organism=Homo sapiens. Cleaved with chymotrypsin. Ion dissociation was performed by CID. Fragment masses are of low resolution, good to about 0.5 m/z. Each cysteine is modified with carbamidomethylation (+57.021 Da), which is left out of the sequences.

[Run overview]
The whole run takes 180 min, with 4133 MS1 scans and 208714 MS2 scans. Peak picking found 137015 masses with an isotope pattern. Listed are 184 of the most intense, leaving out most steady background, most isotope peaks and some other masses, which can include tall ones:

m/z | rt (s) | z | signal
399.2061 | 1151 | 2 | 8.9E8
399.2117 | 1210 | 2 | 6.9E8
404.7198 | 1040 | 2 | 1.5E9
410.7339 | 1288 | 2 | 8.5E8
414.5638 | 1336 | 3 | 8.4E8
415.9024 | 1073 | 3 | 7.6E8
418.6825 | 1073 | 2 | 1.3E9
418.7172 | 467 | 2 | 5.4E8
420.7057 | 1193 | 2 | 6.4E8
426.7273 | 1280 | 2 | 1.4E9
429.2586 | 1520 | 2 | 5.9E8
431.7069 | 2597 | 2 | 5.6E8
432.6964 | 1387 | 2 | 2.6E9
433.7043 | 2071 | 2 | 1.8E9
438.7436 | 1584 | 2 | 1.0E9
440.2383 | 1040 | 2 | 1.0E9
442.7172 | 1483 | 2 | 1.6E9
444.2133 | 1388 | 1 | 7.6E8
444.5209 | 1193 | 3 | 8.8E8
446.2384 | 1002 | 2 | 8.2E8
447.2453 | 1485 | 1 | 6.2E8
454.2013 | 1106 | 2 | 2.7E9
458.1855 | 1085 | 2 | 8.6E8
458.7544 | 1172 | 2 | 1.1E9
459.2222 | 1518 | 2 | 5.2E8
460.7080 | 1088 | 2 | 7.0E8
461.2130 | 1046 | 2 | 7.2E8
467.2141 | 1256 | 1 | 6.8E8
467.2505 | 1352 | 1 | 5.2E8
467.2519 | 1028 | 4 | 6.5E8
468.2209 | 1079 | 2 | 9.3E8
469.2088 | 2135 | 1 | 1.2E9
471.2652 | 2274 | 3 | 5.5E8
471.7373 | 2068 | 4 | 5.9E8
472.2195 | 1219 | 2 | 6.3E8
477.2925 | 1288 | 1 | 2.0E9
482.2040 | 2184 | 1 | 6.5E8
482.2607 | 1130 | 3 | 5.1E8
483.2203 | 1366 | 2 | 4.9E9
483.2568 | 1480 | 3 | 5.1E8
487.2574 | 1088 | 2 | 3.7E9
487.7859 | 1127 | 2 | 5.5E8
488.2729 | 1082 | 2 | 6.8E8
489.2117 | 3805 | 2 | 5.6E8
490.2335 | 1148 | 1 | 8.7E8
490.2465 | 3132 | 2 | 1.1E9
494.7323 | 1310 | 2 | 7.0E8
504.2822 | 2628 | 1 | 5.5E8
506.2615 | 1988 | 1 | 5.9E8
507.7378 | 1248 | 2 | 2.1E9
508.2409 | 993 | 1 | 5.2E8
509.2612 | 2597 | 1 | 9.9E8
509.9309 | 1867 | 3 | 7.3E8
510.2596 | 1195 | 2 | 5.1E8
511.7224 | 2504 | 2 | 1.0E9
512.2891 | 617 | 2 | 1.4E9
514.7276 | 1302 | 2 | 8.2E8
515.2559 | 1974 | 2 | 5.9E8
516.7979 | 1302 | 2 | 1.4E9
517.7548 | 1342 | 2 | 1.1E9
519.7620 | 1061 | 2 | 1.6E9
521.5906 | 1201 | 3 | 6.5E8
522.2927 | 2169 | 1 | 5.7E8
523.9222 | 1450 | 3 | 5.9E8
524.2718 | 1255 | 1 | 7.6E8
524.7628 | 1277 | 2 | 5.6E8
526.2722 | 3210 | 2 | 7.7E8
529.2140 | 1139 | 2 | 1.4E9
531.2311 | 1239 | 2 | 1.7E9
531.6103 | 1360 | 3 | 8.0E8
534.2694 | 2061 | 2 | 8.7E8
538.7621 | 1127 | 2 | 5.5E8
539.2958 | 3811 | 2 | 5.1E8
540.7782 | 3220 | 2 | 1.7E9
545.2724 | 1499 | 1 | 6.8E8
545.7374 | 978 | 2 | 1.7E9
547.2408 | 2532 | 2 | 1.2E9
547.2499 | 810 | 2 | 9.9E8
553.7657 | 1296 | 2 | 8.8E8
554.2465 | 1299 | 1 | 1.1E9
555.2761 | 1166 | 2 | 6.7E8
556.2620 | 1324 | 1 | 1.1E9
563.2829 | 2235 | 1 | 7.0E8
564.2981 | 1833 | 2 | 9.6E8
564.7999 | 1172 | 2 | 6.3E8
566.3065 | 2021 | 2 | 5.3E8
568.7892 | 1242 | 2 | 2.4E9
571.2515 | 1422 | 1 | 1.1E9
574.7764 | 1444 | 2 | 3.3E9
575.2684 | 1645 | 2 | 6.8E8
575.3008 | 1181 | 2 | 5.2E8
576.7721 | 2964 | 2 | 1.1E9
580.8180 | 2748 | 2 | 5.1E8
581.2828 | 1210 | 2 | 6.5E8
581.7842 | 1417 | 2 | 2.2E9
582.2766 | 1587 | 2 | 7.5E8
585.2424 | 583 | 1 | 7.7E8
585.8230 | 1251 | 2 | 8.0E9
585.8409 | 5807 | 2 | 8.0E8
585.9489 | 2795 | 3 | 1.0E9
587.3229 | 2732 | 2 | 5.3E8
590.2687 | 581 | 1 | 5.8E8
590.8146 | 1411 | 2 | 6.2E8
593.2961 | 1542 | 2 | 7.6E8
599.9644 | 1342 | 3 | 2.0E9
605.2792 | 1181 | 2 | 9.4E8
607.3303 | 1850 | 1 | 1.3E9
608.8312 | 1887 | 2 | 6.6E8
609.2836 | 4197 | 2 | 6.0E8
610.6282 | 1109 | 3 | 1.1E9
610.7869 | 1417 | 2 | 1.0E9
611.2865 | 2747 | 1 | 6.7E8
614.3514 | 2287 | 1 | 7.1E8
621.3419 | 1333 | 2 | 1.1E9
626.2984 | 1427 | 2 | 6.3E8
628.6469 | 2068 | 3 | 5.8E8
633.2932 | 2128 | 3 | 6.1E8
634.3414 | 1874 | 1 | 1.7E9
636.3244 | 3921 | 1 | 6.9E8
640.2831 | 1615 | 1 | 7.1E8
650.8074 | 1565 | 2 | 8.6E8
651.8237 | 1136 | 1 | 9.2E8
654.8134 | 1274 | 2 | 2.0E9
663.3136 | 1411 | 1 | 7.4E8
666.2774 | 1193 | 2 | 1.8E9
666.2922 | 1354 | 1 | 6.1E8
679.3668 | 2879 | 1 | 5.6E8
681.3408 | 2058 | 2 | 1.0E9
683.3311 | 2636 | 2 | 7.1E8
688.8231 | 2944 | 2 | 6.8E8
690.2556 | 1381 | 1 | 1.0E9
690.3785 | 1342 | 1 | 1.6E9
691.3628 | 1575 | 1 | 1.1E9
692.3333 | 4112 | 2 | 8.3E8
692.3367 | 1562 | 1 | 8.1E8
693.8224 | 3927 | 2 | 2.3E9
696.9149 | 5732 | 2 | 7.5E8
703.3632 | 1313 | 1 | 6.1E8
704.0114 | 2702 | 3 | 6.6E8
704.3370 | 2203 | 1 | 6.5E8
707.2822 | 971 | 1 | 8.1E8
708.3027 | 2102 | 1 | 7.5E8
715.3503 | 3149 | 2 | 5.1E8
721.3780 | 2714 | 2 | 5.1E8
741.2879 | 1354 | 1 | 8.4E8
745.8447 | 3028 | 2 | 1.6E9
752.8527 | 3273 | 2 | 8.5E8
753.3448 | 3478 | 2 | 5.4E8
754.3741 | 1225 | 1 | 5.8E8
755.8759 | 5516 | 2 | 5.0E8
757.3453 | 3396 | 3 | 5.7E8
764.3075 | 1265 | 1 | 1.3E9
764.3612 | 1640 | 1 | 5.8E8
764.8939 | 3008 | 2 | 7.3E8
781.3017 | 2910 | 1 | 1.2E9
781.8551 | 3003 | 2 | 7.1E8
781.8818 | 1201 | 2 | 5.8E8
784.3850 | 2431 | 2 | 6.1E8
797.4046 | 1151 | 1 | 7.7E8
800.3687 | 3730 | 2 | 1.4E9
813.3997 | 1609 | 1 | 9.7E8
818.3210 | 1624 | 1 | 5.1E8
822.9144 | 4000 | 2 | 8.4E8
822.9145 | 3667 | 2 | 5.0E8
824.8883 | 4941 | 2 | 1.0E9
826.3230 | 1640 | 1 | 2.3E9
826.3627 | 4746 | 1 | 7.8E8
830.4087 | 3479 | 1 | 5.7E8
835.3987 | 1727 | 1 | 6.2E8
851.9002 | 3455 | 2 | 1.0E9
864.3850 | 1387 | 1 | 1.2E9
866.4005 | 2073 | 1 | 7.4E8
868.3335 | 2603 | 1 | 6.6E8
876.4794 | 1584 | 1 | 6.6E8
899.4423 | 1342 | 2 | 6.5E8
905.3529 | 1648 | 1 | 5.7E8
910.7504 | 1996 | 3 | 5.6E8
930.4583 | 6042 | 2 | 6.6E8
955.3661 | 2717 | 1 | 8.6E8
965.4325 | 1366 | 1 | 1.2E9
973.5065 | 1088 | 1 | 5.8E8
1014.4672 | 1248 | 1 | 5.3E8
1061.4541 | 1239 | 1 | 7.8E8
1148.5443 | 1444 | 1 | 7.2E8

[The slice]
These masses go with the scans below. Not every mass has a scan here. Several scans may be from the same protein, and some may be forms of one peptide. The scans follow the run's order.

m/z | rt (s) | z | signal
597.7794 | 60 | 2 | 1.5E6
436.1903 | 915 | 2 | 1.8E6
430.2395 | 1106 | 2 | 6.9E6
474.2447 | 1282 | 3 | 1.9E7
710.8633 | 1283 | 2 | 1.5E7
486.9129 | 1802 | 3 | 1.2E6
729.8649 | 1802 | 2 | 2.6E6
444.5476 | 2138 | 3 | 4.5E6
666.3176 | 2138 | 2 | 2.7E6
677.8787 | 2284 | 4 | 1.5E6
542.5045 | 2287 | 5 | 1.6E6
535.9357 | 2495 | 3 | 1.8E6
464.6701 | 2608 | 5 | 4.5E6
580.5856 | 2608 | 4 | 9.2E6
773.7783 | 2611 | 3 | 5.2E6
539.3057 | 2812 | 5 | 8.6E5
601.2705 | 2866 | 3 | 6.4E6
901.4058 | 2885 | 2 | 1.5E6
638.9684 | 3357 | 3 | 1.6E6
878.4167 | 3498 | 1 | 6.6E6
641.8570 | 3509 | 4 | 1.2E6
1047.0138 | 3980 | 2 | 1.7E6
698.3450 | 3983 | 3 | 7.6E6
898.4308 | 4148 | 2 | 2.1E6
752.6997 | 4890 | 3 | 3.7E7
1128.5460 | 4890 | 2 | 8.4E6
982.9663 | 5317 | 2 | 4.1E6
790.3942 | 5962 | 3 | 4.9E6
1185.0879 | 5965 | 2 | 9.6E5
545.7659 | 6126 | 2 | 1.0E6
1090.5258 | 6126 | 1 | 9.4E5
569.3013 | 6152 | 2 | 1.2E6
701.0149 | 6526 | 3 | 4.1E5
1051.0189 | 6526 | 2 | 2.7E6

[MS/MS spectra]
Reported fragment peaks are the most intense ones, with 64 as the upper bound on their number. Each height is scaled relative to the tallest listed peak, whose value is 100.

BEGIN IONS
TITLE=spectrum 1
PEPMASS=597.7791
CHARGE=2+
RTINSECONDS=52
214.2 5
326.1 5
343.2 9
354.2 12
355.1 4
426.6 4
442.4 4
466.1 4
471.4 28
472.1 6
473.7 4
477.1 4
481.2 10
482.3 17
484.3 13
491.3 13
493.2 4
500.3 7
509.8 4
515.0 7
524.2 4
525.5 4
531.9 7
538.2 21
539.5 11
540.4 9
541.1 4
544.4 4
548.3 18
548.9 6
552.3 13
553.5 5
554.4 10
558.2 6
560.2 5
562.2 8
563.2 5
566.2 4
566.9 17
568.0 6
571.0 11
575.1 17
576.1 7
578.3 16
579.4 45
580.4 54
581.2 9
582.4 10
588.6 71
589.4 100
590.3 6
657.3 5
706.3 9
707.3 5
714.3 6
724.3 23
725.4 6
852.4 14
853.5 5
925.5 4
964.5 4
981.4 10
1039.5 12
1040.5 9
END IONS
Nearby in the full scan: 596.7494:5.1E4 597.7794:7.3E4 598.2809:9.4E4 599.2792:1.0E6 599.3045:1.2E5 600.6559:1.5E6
Top hit: VNEKEGGPNNH (high)
Ions assigned:
214.2  b2
326.1  b3-NH3
343.2  b3
471.4  b4
481.2  y4
482.3  y9-H2O++
491.3  y9++
538.2  y5
548.3  y10++
578.3  y6-NH3
588.6  precursor-H2O++
657.3  b6
706.3  y7-H2O
714.3  b7
724.3  y7
725.4  y7 M+1
852.4  y8
853.5  y8 M+1
925.5  b9
964.5  y9-NH3
981.4  y9
1039.5  b10
1040.5  b10 M+1

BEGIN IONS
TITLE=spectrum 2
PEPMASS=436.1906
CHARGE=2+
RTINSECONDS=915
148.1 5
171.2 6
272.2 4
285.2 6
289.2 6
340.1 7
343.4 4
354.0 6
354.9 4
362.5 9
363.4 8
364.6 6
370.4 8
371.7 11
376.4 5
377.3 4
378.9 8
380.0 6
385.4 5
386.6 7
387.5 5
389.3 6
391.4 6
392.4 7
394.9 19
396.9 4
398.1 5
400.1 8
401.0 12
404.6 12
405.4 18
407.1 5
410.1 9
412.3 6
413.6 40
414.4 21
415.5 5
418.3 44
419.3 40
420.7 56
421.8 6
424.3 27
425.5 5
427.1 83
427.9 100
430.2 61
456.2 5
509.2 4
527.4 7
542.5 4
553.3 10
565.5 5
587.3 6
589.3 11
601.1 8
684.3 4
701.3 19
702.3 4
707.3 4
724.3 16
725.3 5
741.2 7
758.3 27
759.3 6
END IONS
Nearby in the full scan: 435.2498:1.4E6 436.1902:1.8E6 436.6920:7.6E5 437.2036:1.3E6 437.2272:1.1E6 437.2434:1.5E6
Top hit: IGNMHGNE (high)
Ions assigned:
148.1  y1
171.2  b2
285.2  b3
427.1  precursor-H2O++
456.2  y4
553.3  b5
587.3  y5
684.3  y6-NH3
701.3  y6
702.3  y6 M+1
707.3  b7-NH3
724.3  b7
725.3  b7 M+1
741.2  y7-NH3
758.3  y7
759.3  y7 M+1

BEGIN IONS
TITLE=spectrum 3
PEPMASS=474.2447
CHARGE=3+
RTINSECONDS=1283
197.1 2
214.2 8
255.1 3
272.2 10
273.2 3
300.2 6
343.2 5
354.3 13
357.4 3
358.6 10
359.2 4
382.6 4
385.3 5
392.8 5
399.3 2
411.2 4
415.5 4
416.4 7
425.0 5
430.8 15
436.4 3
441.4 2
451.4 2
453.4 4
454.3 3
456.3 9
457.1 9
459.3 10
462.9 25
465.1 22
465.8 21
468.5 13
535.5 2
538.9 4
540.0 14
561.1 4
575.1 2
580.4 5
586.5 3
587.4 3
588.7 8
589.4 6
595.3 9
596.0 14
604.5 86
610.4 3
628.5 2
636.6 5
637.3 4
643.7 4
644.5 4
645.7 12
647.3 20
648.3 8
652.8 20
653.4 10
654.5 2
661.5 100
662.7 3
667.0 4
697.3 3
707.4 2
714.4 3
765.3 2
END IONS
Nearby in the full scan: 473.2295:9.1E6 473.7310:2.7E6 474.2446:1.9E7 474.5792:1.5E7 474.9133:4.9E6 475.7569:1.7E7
Against scan 1, the neutral mass is about 226.17 Da heavier. Shared peaks include that scan's b2, b3 and b7. Shifted by that mass, divided by the ion's charge: scan 1's y4 to 707.4 (y6 here), y9++ to 604.5 (y11++ here), y10++ to 661.5 (y12++ here).
Top hit: VNEKEGGPNNHLL (high)
Ions assigned:
214.2  b2
343.2  b3
354.3  y6++
430.8  b12+++
468.5  precursor-H2O+++
540.0  y10++
588.7  b11++
595.3  y11-H2O++
604.5  y11++
610.4  y5
645.7  b12++
661.5  y12++
707.4  y6
714.4  b7

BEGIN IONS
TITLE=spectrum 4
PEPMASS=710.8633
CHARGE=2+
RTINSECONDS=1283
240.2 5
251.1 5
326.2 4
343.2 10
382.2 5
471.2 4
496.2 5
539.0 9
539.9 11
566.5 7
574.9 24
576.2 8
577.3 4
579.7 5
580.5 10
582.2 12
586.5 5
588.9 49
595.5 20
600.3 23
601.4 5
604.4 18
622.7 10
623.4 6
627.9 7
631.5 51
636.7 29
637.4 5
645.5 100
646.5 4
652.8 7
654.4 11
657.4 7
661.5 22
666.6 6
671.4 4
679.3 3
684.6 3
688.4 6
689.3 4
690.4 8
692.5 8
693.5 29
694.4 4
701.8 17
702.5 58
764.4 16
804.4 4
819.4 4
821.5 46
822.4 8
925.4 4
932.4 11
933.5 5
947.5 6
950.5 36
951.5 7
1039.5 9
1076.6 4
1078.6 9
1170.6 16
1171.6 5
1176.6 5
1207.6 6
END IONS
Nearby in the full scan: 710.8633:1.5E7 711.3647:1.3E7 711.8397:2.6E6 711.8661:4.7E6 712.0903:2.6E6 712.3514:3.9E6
The same neutral mass as scan 3, at another charge and at about the same time. The peaks in common include scan 3's b3, b11++, b12++, y10++, y11++ and y12++.
Top hit: VNEKEGGPNNHLL (high)
Ions assigned:
326.2  b3-NH3
343.2  b3
382.2  y3
471.2  b4
496.2  y4
539.9  y10++
582.2  b5-H2O
588.9  b11++
595.5  y11-H2O++
600.3  b5
601.4  b5 M+1
604.4  y11++
645.5  b12++
657.4  b6
661.5  y12++
690.4  y6-NH3
701.8  precursor-H2O++
764.4  y7
804.4  y8-NH3
821.5  y8
822.4  y8 M+1
925.4  b9
932.4  y9-H2O
950.5  y9
951.5  y9 M+1
1039.5  b10
1078.6  y10
1176.6  b11
1207.6  y11

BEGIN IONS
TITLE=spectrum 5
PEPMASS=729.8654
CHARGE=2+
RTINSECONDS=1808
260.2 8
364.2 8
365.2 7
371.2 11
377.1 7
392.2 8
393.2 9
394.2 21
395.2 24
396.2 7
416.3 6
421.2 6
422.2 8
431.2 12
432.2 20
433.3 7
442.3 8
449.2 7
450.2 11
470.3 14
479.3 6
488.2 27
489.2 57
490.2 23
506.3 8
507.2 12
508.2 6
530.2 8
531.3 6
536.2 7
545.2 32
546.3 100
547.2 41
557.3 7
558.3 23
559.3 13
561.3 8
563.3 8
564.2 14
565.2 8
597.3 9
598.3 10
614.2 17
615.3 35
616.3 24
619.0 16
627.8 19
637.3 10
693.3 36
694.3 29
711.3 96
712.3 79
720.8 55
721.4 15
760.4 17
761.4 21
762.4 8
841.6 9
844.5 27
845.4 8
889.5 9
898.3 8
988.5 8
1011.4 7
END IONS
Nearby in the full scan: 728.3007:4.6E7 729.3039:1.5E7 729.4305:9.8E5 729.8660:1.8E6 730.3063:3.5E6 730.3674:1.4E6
Top hit: EKAASQPGELKDW (high)
Ions assigned:
431.2  y3-NH3
470.3  b5-NH3
530.2  y9++
561.3  y4
597.3  b6-H2O
598.3  b6-NH3
615.3  b6
720.8  precursor-H2O++
844.5  y7
845.4  y7 M+1
898.3  b9
1011.4  b10

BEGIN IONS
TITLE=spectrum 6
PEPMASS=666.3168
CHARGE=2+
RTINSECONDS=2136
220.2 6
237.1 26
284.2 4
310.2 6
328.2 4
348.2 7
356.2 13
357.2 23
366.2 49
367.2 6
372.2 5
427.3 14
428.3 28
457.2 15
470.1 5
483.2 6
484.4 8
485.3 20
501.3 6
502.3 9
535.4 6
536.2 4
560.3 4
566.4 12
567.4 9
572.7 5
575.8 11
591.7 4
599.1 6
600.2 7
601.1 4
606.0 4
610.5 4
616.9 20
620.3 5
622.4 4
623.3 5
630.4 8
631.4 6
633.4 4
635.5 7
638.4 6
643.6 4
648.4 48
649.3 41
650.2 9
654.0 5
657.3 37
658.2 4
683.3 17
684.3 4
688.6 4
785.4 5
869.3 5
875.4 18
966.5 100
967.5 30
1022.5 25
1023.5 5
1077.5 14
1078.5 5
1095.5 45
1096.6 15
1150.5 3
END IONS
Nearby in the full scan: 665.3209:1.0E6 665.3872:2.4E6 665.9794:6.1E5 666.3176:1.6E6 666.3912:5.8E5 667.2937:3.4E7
Top hit: VHEPGEPEFKY (high)
Ions assigned:
237.1  b2
310.2  y2
348.2  b3-H2O
366.2  b3
367.2  b3 M+1
457.2  y3
502.3  b5-H2O
575.8  b10++
616.9  y10++
657.3  precursor-H2O++
683.3  y5
684.3  y5 M+1
869.3  y7
875.4  b8
966.5  y8
967.5  y8 M+1
1022.5  b9
1023.5  b9 M+1
1077.5  y9-H2O
1095.5  y9
1096.6  y9 M+1
1150.5  b10

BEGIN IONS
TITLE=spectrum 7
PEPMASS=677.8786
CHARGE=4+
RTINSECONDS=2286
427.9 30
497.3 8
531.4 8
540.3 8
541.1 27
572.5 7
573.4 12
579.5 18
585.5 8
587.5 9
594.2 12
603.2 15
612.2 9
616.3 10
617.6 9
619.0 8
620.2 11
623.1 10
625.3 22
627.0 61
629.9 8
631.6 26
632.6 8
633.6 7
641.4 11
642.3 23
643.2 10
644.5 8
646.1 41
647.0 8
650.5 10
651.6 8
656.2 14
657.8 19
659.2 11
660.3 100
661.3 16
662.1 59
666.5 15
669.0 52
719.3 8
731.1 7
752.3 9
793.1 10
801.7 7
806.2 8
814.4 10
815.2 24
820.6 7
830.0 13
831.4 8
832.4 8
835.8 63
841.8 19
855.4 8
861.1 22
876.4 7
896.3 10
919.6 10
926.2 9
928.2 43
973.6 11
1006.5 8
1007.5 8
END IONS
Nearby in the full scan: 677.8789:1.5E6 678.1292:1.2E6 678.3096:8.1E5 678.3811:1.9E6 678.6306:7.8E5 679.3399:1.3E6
Top hit: KNM(+15.99)KKIVDQNTKLAPETKAVIHW (high)
Ions assigned:
427.9  y7++
625.3  y5
659.2  b11++
815.2  b14++
835.8  b22+++
926.2  y16++
928.2  b16++
973.6  b8

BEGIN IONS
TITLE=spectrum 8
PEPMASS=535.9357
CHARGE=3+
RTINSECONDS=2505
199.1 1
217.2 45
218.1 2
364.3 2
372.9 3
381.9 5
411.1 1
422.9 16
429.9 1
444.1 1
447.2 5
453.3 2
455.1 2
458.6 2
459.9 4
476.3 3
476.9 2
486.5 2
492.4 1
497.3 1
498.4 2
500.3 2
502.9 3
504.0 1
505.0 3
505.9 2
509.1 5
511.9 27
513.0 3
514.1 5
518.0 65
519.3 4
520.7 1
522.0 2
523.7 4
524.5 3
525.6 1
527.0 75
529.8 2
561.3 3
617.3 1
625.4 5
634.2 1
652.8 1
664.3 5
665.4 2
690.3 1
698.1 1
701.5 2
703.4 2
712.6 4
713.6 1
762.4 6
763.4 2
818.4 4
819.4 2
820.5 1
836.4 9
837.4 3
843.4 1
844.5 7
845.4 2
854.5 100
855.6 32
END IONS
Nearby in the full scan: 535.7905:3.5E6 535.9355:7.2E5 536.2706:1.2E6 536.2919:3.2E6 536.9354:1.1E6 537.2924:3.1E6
Relative to scan 5, this peptide measures about 147.07 Da heavier. Recurring here: that scan's y4 and y7. Shifted by that mass: that scan's b6 to 762.4 (b7 here).
Top hit: FEKAASQPGELKDW (fairly high)
Ions assigned:
381.9  b7++
422.9  y7++
476.3  b4
561.3  y4
762.4  b7
763.4  b7 M+1
844.5  y7
845.4  y7 M+1

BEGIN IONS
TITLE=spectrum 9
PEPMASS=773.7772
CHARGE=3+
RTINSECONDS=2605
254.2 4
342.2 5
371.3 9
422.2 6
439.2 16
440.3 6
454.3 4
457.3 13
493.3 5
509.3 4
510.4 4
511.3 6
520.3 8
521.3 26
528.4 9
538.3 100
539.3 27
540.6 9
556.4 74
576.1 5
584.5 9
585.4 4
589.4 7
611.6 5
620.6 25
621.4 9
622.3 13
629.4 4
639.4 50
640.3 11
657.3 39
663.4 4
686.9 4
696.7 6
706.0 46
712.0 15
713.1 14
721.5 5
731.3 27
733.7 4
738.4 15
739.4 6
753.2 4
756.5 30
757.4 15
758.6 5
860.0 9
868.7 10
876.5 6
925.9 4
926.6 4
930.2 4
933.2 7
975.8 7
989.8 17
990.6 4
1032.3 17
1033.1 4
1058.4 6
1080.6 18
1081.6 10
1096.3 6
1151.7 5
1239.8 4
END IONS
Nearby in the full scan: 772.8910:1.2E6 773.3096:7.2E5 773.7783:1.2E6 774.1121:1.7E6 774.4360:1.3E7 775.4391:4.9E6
Compared with scan 7, this peptide measures about 389.18 Da lighter. Moved by the same mass, divided by the ion's charge: that scan's b8 to 584.5 (b5 here), b14++ to 620.6 (b11++ here), b16++ to 733.7 (b13++ here), b22+++ to 706.0 (b19+++ here).
Top hit: KKIVDQNTKLAPETKAVIHW (high)
Ions assigned:
528.4  b9++
556.4  a5
584.5  b5
585.4  b5 M+1
620.6  b11++
706.0  b19+++
731.3  y19+++
733.7  b13++
738.4  y13-H2O++
868.7  y15++
933.2  b17++
975.8  y17++
989.8  b18++
1032.3  y18++
1080.6  y9
1081.6  y9 M+1
1096.3  y19++
1239.8  b11

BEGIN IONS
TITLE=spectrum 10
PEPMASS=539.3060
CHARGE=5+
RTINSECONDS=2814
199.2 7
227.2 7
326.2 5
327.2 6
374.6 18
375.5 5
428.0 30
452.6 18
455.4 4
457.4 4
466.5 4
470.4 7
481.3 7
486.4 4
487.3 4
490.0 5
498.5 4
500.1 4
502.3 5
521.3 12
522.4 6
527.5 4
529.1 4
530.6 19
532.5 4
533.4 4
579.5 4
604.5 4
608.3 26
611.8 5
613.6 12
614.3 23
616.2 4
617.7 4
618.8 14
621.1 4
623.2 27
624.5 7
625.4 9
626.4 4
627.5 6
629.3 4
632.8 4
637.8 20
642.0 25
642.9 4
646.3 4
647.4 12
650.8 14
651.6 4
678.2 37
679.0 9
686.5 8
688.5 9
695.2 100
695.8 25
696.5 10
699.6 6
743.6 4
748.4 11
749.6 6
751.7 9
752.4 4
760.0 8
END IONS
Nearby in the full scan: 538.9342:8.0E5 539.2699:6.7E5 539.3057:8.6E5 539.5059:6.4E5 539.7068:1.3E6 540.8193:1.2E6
Top hit: KNMKKIVDQNTKLAPETKAVIHW (high)
Ions assigned:
428.0  y7++
455.4  y3
502.3  b4
625.4  y5
626.4  y5 M+1
650.8  b11++ or y17+++
743.6  b6

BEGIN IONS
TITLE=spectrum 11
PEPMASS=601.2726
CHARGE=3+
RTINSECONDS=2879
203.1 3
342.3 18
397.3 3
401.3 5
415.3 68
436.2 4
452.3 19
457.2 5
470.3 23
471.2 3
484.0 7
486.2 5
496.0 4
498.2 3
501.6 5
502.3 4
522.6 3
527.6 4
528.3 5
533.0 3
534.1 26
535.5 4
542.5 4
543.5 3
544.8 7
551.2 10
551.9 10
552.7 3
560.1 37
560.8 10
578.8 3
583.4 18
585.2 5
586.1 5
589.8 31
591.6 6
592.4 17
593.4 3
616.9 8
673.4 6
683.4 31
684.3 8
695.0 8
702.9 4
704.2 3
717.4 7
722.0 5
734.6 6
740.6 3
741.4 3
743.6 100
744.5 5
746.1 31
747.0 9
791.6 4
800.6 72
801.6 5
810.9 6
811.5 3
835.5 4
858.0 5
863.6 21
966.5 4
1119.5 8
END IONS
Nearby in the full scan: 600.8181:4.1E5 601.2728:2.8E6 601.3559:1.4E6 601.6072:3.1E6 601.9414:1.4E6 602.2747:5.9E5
Compared with scan 6, the neutral mass is about 470.18 Da heavier. Recurring here: that scan's y3, y5, y8 and y10++. Shifted by that mass, divided by the ion's charge: scan 6's b10++ to 810.9 (b15++ here).
Top hit: SDNPGVHEPGEPEFKY (high)
Ions assigned:
203.1  b2
342.3  y5++
457.2  y3
484.0  y8++
534.1  y14+++
551.2  b11-H2O++
560.1  b11++
616.9  y10++
673.4  b13++
683.4  y5
684.3  y5 M+1
695.0  y12++
743.6  y13++
800.6  y14++
810.9  b15++
858.0  y15++
966.5  y8
1119.5  b11

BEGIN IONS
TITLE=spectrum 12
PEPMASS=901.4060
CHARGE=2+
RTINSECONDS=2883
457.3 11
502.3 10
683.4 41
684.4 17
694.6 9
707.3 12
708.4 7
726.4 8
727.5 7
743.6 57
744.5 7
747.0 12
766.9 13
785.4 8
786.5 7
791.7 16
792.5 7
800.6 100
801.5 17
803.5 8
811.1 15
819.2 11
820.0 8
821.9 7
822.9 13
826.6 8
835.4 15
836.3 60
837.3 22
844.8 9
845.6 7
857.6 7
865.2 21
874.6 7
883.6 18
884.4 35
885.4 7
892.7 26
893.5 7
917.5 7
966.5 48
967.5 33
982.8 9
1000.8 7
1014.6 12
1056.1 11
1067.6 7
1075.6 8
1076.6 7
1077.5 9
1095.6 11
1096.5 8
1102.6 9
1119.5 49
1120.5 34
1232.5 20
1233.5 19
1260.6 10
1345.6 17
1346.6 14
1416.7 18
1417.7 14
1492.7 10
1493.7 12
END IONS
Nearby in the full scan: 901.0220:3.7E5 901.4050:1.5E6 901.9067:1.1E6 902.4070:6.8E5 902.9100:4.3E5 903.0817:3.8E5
Same neutral mass as scan 11, in a different charge state and at about the same time. Shared peaks include scan 11's b11, b15++, y3, y5, y8, y13++ and y14++.
Top hit: SDNPGVHEPGEPEFKY (high)
Ions assigned:
457.3  y3
683.4  y5
684.4  y5 M+1
707.3  b7
708.4  b7 M+1
743.6  y13++
747.0  b14++
800.6  y14++
811.1  b15++
836.3  b8
837.3  b8 M+1
892.7  precursor-H2O++
966.5  y8
967.5  y8 M+1
1077.5  y9-H2O
1095.6  y9
1096.5  y9 M+1
1119.5  b11
1120.5  b11 M+1
1232.5  y10
1233.5  y10 M+1
1345.6  b13
1346.6  b13 M+1
1492.7  b14

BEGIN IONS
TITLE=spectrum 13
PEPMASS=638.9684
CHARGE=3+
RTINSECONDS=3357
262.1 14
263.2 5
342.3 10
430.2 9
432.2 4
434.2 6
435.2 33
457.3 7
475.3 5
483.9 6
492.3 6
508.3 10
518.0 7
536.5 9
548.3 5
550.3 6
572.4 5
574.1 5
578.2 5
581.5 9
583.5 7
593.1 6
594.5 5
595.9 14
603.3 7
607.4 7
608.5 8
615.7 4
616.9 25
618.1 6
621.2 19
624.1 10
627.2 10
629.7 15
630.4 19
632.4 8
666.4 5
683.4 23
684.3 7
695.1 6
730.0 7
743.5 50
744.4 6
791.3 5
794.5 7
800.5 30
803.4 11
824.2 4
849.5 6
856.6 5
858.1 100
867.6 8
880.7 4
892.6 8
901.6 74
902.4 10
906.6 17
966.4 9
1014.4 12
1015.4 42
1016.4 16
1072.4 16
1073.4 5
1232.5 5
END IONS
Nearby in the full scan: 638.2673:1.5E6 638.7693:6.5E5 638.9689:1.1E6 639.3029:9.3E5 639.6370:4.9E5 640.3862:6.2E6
Against scan 12, the neutral mass is about 113.09 Da heavier. The peaks in common include that scan's y3, y8, y13++ and y14++. Shifted by that mass, divided by the ion's charge: that scan's b14++ to 803.4 (b15++ here), b15++ to 867.6 (b16++ here).
Top hit: LSDNPGVHEPGEPEFKY (fairly high)
Ions assigned:
342.3  y5++ or b7++
430.2  b4
435.2  y7++
457.3  y3
483.9  y8++
548.3  y9++
616.9  y10++ or b12++
683.4  y5 or b7
695.1  y12++
730.0  b14++
743.5  y13++
800.5  y14++
803.4  b15++
858.1  y15++
867.6  b16++
892.6  y16-H2O++
901.6  y16++
966.4  y8

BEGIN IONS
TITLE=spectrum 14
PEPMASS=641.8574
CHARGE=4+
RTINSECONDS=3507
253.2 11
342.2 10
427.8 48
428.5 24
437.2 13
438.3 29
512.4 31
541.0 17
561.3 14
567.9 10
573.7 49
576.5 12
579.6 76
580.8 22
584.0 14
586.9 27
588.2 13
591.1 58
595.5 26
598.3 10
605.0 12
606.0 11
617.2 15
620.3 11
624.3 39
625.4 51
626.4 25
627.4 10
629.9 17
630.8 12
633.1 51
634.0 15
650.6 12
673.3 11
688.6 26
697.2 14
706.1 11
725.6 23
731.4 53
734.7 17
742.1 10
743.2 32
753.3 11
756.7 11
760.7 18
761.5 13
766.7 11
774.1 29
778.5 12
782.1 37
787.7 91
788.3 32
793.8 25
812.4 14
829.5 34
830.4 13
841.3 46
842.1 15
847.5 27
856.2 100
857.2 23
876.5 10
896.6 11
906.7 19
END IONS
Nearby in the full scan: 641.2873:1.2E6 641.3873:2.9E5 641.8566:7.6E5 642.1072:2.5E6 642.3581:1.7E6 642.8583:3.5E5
Compared with scan 9, this peptide measures about 245.09 Da heavier. Shared peaks include that scan's y19+++. Shifted by that mass, divided by the ion's charge: scan 9's b5 to 829.5 (b7 here), b11++ to 743.2 (b13++ here), b13++ to 856.2 (b15++ here), b19+++ to 787.7 (b21+++ here).
Top hit: NMKKIVDQNTKLAPETKAVIHW (high)
Ions assigned:
342.2  y2
427.8  y7++
437.2  y3-H2O
541.0  y9++
576.5  y10++
579.6  y15+++
586.9  b10++
625.4  y5
626.4  y5 M+1
633.1  y11++
697.2  y12++
731.4  y19+++
743.2  b13++
753.3  y6
787.7  b21+++
812.4  b7-NH3
829.5  b7
830.4  b7 M+1
856.2  b15++
906.7  b16++

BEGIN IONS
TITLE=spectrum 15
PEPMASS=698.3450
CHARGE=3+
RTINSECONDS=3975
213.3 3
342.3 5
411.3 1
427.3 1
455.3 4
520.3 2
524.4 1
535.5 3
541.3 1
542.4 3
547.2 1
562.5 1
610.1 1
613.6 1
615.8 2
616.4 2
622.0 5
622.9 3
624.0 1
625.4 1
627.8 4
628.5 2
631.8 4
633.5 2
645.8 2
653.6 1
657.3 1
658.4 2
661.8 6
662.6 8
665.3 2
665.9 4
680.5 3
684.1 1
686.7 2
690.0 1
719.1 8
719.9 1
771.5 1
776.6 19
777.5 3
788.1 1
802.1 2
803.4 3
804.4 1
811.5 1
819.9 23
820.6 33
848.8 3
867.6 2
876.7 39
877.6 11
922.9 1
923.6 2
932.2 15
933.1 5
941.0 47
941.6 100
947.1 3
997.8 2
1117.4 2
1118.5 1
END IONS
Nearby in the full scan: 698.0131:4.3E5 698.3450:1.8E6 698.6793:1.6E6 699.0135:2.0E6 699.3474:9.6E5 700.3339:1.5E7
Top hit: VIELSDNPGVHEPGEPEFK (high)
Ions assigned:
213.3  b2
342.3  b3
455.3  b4
520.3  y4
535.5  y9++
542.4  b5
627.8  y17+++
661.8  y12++
719.1  y13++
776.6  y14++
803.4  y7
804.4  y7 M+1
819.9  y15++
876.7  y16++
932.2  y8 or y17-H2O++
941.0  y17++

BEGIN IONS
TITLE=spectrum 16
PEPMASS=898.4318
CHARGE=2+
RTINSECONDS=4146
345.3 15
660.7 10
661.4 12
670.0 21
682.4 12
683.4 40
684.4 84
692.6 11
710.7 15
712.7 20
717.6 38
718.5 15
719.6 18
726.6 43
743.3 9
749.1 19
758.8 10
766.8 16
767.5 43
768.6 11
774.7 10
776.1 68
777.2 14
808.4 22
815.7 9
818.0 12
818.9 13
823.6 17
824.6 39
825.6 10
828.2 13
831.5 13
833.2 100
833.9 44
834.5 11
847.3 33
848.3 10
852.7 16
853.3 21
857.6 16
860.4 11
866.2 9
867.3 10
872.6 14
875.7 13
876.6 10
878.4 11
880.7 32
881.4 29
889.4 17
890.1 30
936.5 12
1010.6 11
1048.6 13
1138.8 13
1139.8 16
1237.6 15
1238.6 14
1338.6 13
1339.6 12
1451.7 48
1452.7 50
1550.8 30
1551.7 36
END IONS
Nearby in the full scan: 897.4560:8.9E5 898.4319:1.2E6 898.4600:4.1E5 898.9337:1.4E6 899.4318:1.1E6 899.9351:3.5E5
Top hit: LCNEYQKGN(+0.98)ETIVNL (fairly high)
Ions assigned:
345.3  y3
670.0  b11++
726.6  b12++
776.1  b13++
808.4  b6
833.2  b14++ or y14-H2O++
860.4  y8
889.4  precursor-H2O++
936.5  b7
1237.6  b10
1238.6  b10 M+1
1338.6  b11
1339.6  b11 M+1
1451.7  b12
1452.7  b12 M+1
1550.8  b13
1551.7  b13 M+1

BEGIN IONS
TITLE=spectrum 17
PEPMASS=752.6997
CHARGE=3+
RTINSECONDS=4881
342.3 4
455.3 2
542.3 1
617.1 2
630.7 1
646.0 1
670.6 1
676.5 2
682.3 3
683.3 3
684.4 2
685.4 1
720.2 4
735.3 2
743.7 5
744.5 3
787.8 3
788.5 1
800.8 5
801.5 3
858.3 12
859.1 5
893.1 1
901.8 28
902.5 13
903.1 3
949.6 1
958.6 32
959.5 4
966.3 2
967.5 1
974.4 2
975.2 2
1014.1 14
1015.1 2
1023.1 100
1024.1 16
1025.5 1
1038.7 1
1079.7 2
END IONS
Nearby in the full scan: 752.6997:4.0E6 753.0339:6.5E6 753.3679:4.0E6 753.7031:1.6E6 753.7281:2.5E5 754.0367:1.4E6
Relative to scan 15, this peptide measures about 163.06 Da heavier. Moved by the same mass, divided by the ion's charge: that scan's y4 to 683.3 (y5 here), y9++ to 617.1 (y10++ here), y12++ to 743.7 (y13++ here), y13++ to 800.8 (y14++ here), y14++ to 858.3 (y15++ here).
Top hit: VIELSDNPGVHEPGEPEFKY (fairly high)
Ions assigned:
617.1  y10++
683.3  y5
743.7  y13++
800.8  y14++
858.3  y15++
901.8  y16++

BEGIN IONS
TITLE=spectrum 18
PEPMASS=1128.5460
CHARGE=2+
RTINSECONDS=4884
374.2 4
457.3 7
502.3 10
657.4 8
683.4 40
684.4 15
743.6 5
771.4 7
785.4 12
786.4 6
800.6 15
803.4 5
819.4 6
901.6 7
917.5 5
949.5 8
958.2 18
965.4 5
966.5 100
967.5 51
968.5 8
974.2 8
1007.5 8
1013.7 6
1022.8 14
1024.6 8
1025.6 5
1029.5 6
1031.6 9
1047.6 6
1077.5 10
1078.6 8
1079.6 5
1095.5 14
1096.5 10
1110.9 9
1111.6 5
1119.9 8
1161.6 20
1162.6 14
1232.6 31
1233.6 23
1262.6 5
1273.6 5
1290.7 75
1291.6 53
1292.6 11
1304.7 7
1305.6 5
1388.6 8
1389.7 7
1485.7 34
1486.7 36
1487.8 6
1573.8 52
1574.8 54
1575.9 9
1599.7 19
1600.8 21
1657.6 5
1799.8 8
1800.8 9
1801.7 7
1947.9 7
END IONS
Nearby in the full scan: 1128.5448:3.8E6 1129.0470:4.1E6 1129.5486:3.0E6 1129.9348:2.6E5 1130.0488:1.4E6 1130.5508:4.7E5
The same neutral mass as scan 17, at another charge and at about the same time. The peaks in common include that scan's y5, y14++ and y16++.
Top hit: VIELSDNPGVHEPGEPEFKY (high)
Ions assigned:
457.3  y3
657.4  b6
683.4  y5
684.4  y5 M+1
771.4  b7
800.6  y14++
901.6  y16++
949.5  y8-NH3
958.2  y17++
966.5  y8
967.5  y8 M+1
1007.5  b10-NH3
1022.8  y18++
1024.6  b10
1025.6  b10 M+1
1077.5  y9-H2O
1078.6  y9-H2O M+1
1095.5  y9
1096.5  y9 M+1
1161.6  b11
1162.6  b11 M+1
1232.6  y10
1233.6  y10 M+1
1262.6  a12
1273.6  b12-NH3
1290.7  b12
1291.6  b12 M+1
1388.6  y12
1389.7  y12 M+1
1485.7  y13
1486.7  y13 M+1
1573.8  b15
1574.8  b15 M+1
1599.7  y14
1600.8  y14 M+1
1799.8  b17
1800.8  b17 M+1

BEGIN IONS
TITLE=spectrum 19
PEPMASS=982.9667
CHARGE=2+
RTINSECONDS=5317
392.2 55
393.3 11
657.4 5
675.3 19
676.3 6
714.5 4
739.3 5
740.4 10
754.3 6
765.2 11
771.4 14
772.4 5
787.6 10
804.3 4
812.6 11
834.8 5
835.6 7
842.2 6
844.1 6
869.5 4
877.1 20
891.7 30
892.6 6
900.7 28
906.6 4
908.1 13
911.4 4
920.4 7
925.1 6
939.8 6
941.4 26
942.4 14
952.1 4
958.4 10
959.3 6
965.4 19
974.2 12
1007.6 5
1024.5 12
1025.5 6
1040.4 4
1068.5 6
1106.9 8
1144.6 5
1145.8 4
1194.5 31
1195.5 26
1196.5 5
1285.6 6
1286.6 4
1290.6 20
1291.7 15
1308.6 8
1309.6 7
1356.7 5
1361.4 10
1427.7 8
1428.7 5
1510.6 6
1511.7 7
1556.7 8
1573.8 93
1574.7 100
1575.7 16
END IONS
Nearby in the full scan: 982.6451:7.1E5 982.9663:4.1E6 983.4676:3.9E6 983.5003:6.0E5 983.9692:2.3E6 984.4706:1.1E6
Compared with scan 15, this peptide measures about 128.09 Da lighter. Moved by the same mass, divided by the ion's charge: scan 15's y4 to 392.2 (y3 here), y7 to 675.3 (y6 here), y16++ to 812.6 (y15++ here), y17++ to 877.1 (y16++ here).
Top hit: VIELSDNPGVHEPGEPEF (high)
Ions assigned:
392.2  y3
393.3  y3 M+1
657.4  b6
675.3  y6
676.3  y6 M+1
754.3  b7-NH3
771.4  b7
772.4  b7 M+1
787.6  b15++
804.3  y7
812.6  y15++
877.1  y16++
900.7  b17++
941.4  y8
942.4  y8 M+1
974.2  precursor-H2O++
1007.6  b10-NH3
1024.5  b10
1025.5  b10 M+1
1040.4  y9
1144.6  b11-NH3
1145.8  b11-NH3 M+1
1194.5  y11
1195.5  y11 M+1
1290.6  b12
1291.7  b12 M+1
1308.6  y12
1309.6  y12 M+1
1427.7  b14-NH3
1428.7  b14-NH3 M+1
1510.6  y14
1511.7  y14 M+1
1556.7  b15-NH3
1573.8  b15
1574.7  b15 M+1

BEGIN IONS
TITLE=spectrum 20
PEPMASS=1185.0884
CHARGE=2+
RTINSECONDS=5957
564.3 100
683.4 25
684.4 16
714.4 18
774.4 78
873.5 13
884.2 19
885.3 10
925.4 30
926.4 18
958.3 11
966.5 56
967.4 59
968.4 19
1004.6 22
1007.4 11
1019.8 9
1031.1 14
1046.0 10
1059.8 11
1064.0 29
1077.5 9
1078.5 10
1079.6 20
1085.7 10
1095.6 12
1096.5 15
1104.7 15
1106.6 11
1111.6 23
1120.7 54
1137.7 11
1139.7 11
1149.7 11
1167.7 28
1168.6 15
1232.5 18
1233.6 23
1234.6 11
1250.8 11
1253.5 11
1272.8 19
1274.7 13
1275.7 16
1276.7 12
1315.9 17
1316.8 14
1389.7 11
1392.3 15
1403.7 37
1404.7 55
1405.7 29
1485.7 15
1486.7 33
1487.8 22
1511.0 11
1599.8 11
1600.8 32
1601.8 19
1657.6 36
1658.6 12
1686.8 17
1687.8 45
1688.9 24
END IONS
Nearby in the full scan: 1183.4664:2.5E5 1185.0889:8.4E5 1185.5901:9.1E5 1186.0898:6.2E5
Against scan 18, this peptide measures about 113.08 Da heavier. Recurring here: that scan's y5, y8, y9, y10, y13 and y14. Moved by the same mass: that scan's b10 to 1137.7 (b11 here), b11 to 1274.7 (b12 here), b12 to 1403.7 (b13 here), b15 to 1686.8 (b16 here).
Top hit: LVIELSDNPGVHEPGEPEFKY (fairly high)
Ions assigned:
683.4  y5
966.5  y8
1077.5  y9-H2O
1078.5  y9-NH3
1095.6  y9
1137.7  b11
1232.5  y10
1274.7  b12
1403.7  b13
1485.7  y13
1599.8  y14
1686.8  b16

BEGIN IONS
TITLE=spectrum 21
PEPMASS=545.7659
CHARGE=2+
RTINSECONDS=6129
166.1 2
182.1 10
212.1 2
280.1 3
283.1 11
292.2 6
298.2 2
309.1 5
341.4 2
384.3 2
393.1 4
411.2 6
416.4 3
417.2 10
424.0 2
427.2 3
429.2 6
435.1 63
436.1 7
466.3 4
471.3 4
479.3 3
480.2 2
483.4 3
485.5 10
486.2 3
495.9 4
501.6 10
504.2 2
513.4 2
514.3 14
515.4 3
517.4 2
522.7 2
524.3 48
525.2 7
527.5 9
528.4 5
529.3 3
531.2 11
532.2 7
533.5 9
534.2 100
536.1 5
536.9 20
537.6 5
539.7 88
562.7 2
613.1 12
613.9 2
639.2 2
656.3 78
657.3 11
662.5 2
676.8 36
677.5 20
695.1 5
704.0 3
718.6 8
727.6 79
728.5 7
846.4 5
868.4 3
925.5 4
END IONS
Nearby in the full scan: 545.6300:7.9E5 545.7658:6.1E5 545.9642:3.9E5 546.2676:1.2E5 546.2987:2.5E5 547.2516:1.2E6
Top hit: IMPSLNPDGF (high)
Ions assigned:
166.1  y1
411.2  b4-H2O
417.2  y4-H2O
429.2  b4
435.1  y4
436.1  y4 M+1
514.3  a5
524.3  b5-H2O
525.2  b5-H2O M+1
531.2  y5-H2O
536.9  precursor-H2O++
639.2  b6-NH3
656.3  b6
657.3  b6 M+1
846.4  y8
868.4  b8
925.5  b9

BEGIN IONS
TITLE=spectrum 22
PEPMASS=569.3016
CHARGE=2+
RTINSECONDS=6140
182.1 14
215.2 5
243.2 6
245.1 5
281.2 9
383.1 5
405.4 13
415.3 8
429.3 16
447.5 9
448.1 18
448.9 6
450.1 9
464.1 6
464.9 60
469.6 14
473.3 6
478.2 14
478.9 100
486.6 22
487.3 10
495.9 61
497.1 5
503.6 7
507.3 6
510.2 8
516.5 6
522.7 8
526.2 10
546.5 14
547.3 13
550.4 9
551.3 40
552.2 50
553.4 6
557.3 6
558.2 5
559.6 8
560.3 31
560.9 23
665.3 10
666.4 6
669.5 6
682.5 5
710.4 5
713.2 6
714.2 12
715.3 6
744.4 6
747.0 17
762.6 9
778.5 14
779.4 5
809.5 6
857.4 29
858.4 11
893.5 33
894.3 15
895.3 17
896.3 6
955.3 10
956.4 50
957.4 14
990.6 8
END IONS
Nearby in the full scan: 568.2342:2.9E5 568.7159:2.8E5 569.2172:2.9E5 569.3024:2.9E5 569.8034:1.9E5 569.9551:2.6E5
Top hit: FPDLDRIVY (high)
Ions assigned:
182.1  y1
245.1  b2
281.2  y2
429.3  b7++
473.3  b4
478.9  b8++
495.9  y8++
550.4  y4
560.3  precursor-H2O++
665.3  y5
744.4  b6
778.5  y6
779.4  y6 M+1
857.4  b7
858.4  b7 M+1
893.5  y7
894.3  y7 M+1
956.4  b8
957.4  b8 M+1
990.6  y8

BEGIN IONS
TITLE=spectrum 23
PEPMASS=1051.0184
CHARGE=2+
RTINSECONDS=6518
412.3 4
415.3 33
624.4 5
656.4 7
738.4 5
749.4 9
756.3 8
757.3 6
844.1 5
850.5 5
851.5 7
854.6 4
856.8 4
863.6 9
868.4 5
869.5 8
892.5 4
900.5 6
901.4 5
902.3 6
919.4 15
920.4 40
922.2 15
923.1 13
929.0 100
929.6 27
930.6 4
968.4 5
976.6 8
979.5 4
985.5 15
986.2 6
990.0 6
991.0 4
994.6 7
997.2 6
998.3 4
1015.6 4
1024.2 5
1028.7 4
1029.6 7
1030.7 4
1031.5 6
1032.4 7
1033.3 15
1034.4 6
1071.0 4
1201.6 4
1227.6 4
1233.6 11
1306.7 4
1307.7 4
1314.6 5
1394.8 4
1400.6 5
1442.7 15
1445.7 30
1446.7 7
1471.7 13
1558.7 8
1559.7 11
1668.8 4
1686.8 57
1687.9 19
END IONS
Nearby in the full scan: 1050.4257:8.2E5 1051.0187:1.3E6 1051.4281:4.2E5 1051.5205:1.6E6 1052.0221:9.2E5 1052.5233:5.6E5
Relative to scan 21, the neutral mass is about 1010.50 Da heavier. Recurring here: that scan's b6 and b8. Moved by the same mass: that scan's y4 to 1445.7 (y14 here).
Top hit: IMPSLNPDGFEKAASQPGEL (high)
Ions assigned:
415.3  y4
656.4  b6
850.5  b8-H2O
851.5  b8-NH3
868.4  b8
900.5  y9
901.4  y9 M+1
929.0  y18++
985.5  b19++ or y19-H2O++
994.6  y19++
1029.6  y10
1030.7  y10 M+1
1201.6  b11
1233.6  y12
1400.6  b13
1445.7  y14
1446.7  y14 M+1
1471.7  b14
1558.7  b15
1559.7  y15
1668.8  b16-H2O
1686.8  b16
1687.9  b16 M+1

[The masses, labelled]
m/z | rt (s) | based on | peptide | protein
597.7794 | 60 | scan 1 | VNEKEGGPNNH | CPE
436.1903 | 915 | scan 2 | IGNMHGNE | CPE (or a close relative)
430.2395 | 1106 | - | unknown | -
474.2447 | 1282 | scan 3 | VNEKEGGPNNHLL | CPE
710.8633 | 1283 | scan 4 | VNEKEGGPNNHLL | CPE
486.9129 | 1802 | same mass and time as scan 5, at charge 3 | EKAASQPGELKDW | CPE
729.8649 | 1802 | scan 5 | EKAASQPGELKDW | CPE
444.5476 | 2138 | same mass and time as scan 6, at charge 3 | VHEPGEPEFKY | CPE (or a close relative)
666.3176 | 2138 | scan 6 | VHEPGEPEFKY | CPE (or a close relative)
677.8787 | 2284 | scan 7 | KNM(+15.99)KKIVDQNTKLAPETKAVIHW | CPE
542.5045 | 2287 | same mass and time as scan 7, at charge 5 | KNM(+15.99)KKIVDQNTKLAPETKAVIHW | CPE
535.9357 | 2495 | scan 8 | FEKAASQPGELKDW | CPE
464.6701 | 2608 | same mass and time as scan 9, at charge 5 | KKIVDQNTKLAPETKAVIHW | CPE
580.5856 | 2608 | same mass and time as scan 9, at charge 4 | KKIVDQNTKLAPETKAVIHW | CPE
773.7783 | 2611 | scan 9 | KKIVDQNTKLAPETKAVIHW | CPE
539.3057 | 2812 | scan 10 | KNMKKIVDQNTKLAPETKAVIHW | CPE
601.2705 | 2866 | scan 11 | SDNPGVHEPGEPEFKY | CPE (or a close relative)
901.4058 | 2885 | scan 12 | SDNPGVHEPGEPEFKY | CPE (or a close relative)
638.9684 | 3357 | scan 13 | LSDNPGVHEPGEPEFKY | CPE (or a close relative)
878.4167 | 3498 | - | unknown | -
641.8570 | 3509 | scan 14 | NMKKIVDQNTKLAPETKAVIHW | CPE
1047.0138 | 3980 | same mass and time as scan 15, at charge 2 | VIELSDNPGVHEPGEPEFK | CPE
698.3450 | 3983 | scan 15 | VIELSDNPGVHEPGEPEFK | CPE
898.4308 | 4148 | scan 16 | LCNEYQKGN(+0.98)ETIVNL | CPE
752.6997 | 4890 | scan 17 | VIELSDNPGVHEPGEPEFKY | CPE
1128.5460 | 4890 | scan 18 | VIELSDNPGVHEPGEPEFKY | CPE
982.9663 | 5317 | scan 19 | VIELSDNPGVHEPGEPEF | CPE
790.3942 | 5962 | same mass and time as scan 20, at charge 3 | LVIELSDNPGVHEPGEPEFKY | CPE
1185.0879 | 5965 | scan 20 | LVIELSDNPGVHEPGEPEFKY | CPE
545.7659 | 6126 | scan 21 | IMPSLNPDGF | CPE
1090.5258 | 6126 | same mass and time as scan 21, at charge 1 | IMPSLNPDGF | CPE
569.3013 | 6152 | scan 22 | FPDLDRIVY | CPE
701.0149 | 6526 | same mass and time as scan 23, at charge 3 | IMPSLNPDGFEKAASQPGEL | CPE
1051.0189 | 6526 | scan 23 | IMPSLNPDGFEKAASQPGEL | CPE

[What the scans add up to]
- Scans 1, 2, 3, 4, 5, 6, 7, 8, 9, 10, 11, 12, 13, 14, 15, 16, 17, 18, 19, 20, 21, 22 and 23: 19 peptides of Carboxypeptidase E (CPE, P16870). These scans cover residues 89-117, 131-145, 153-175 and 191-235 of its 476 residues. 4 of the peptides could also come from a close relative.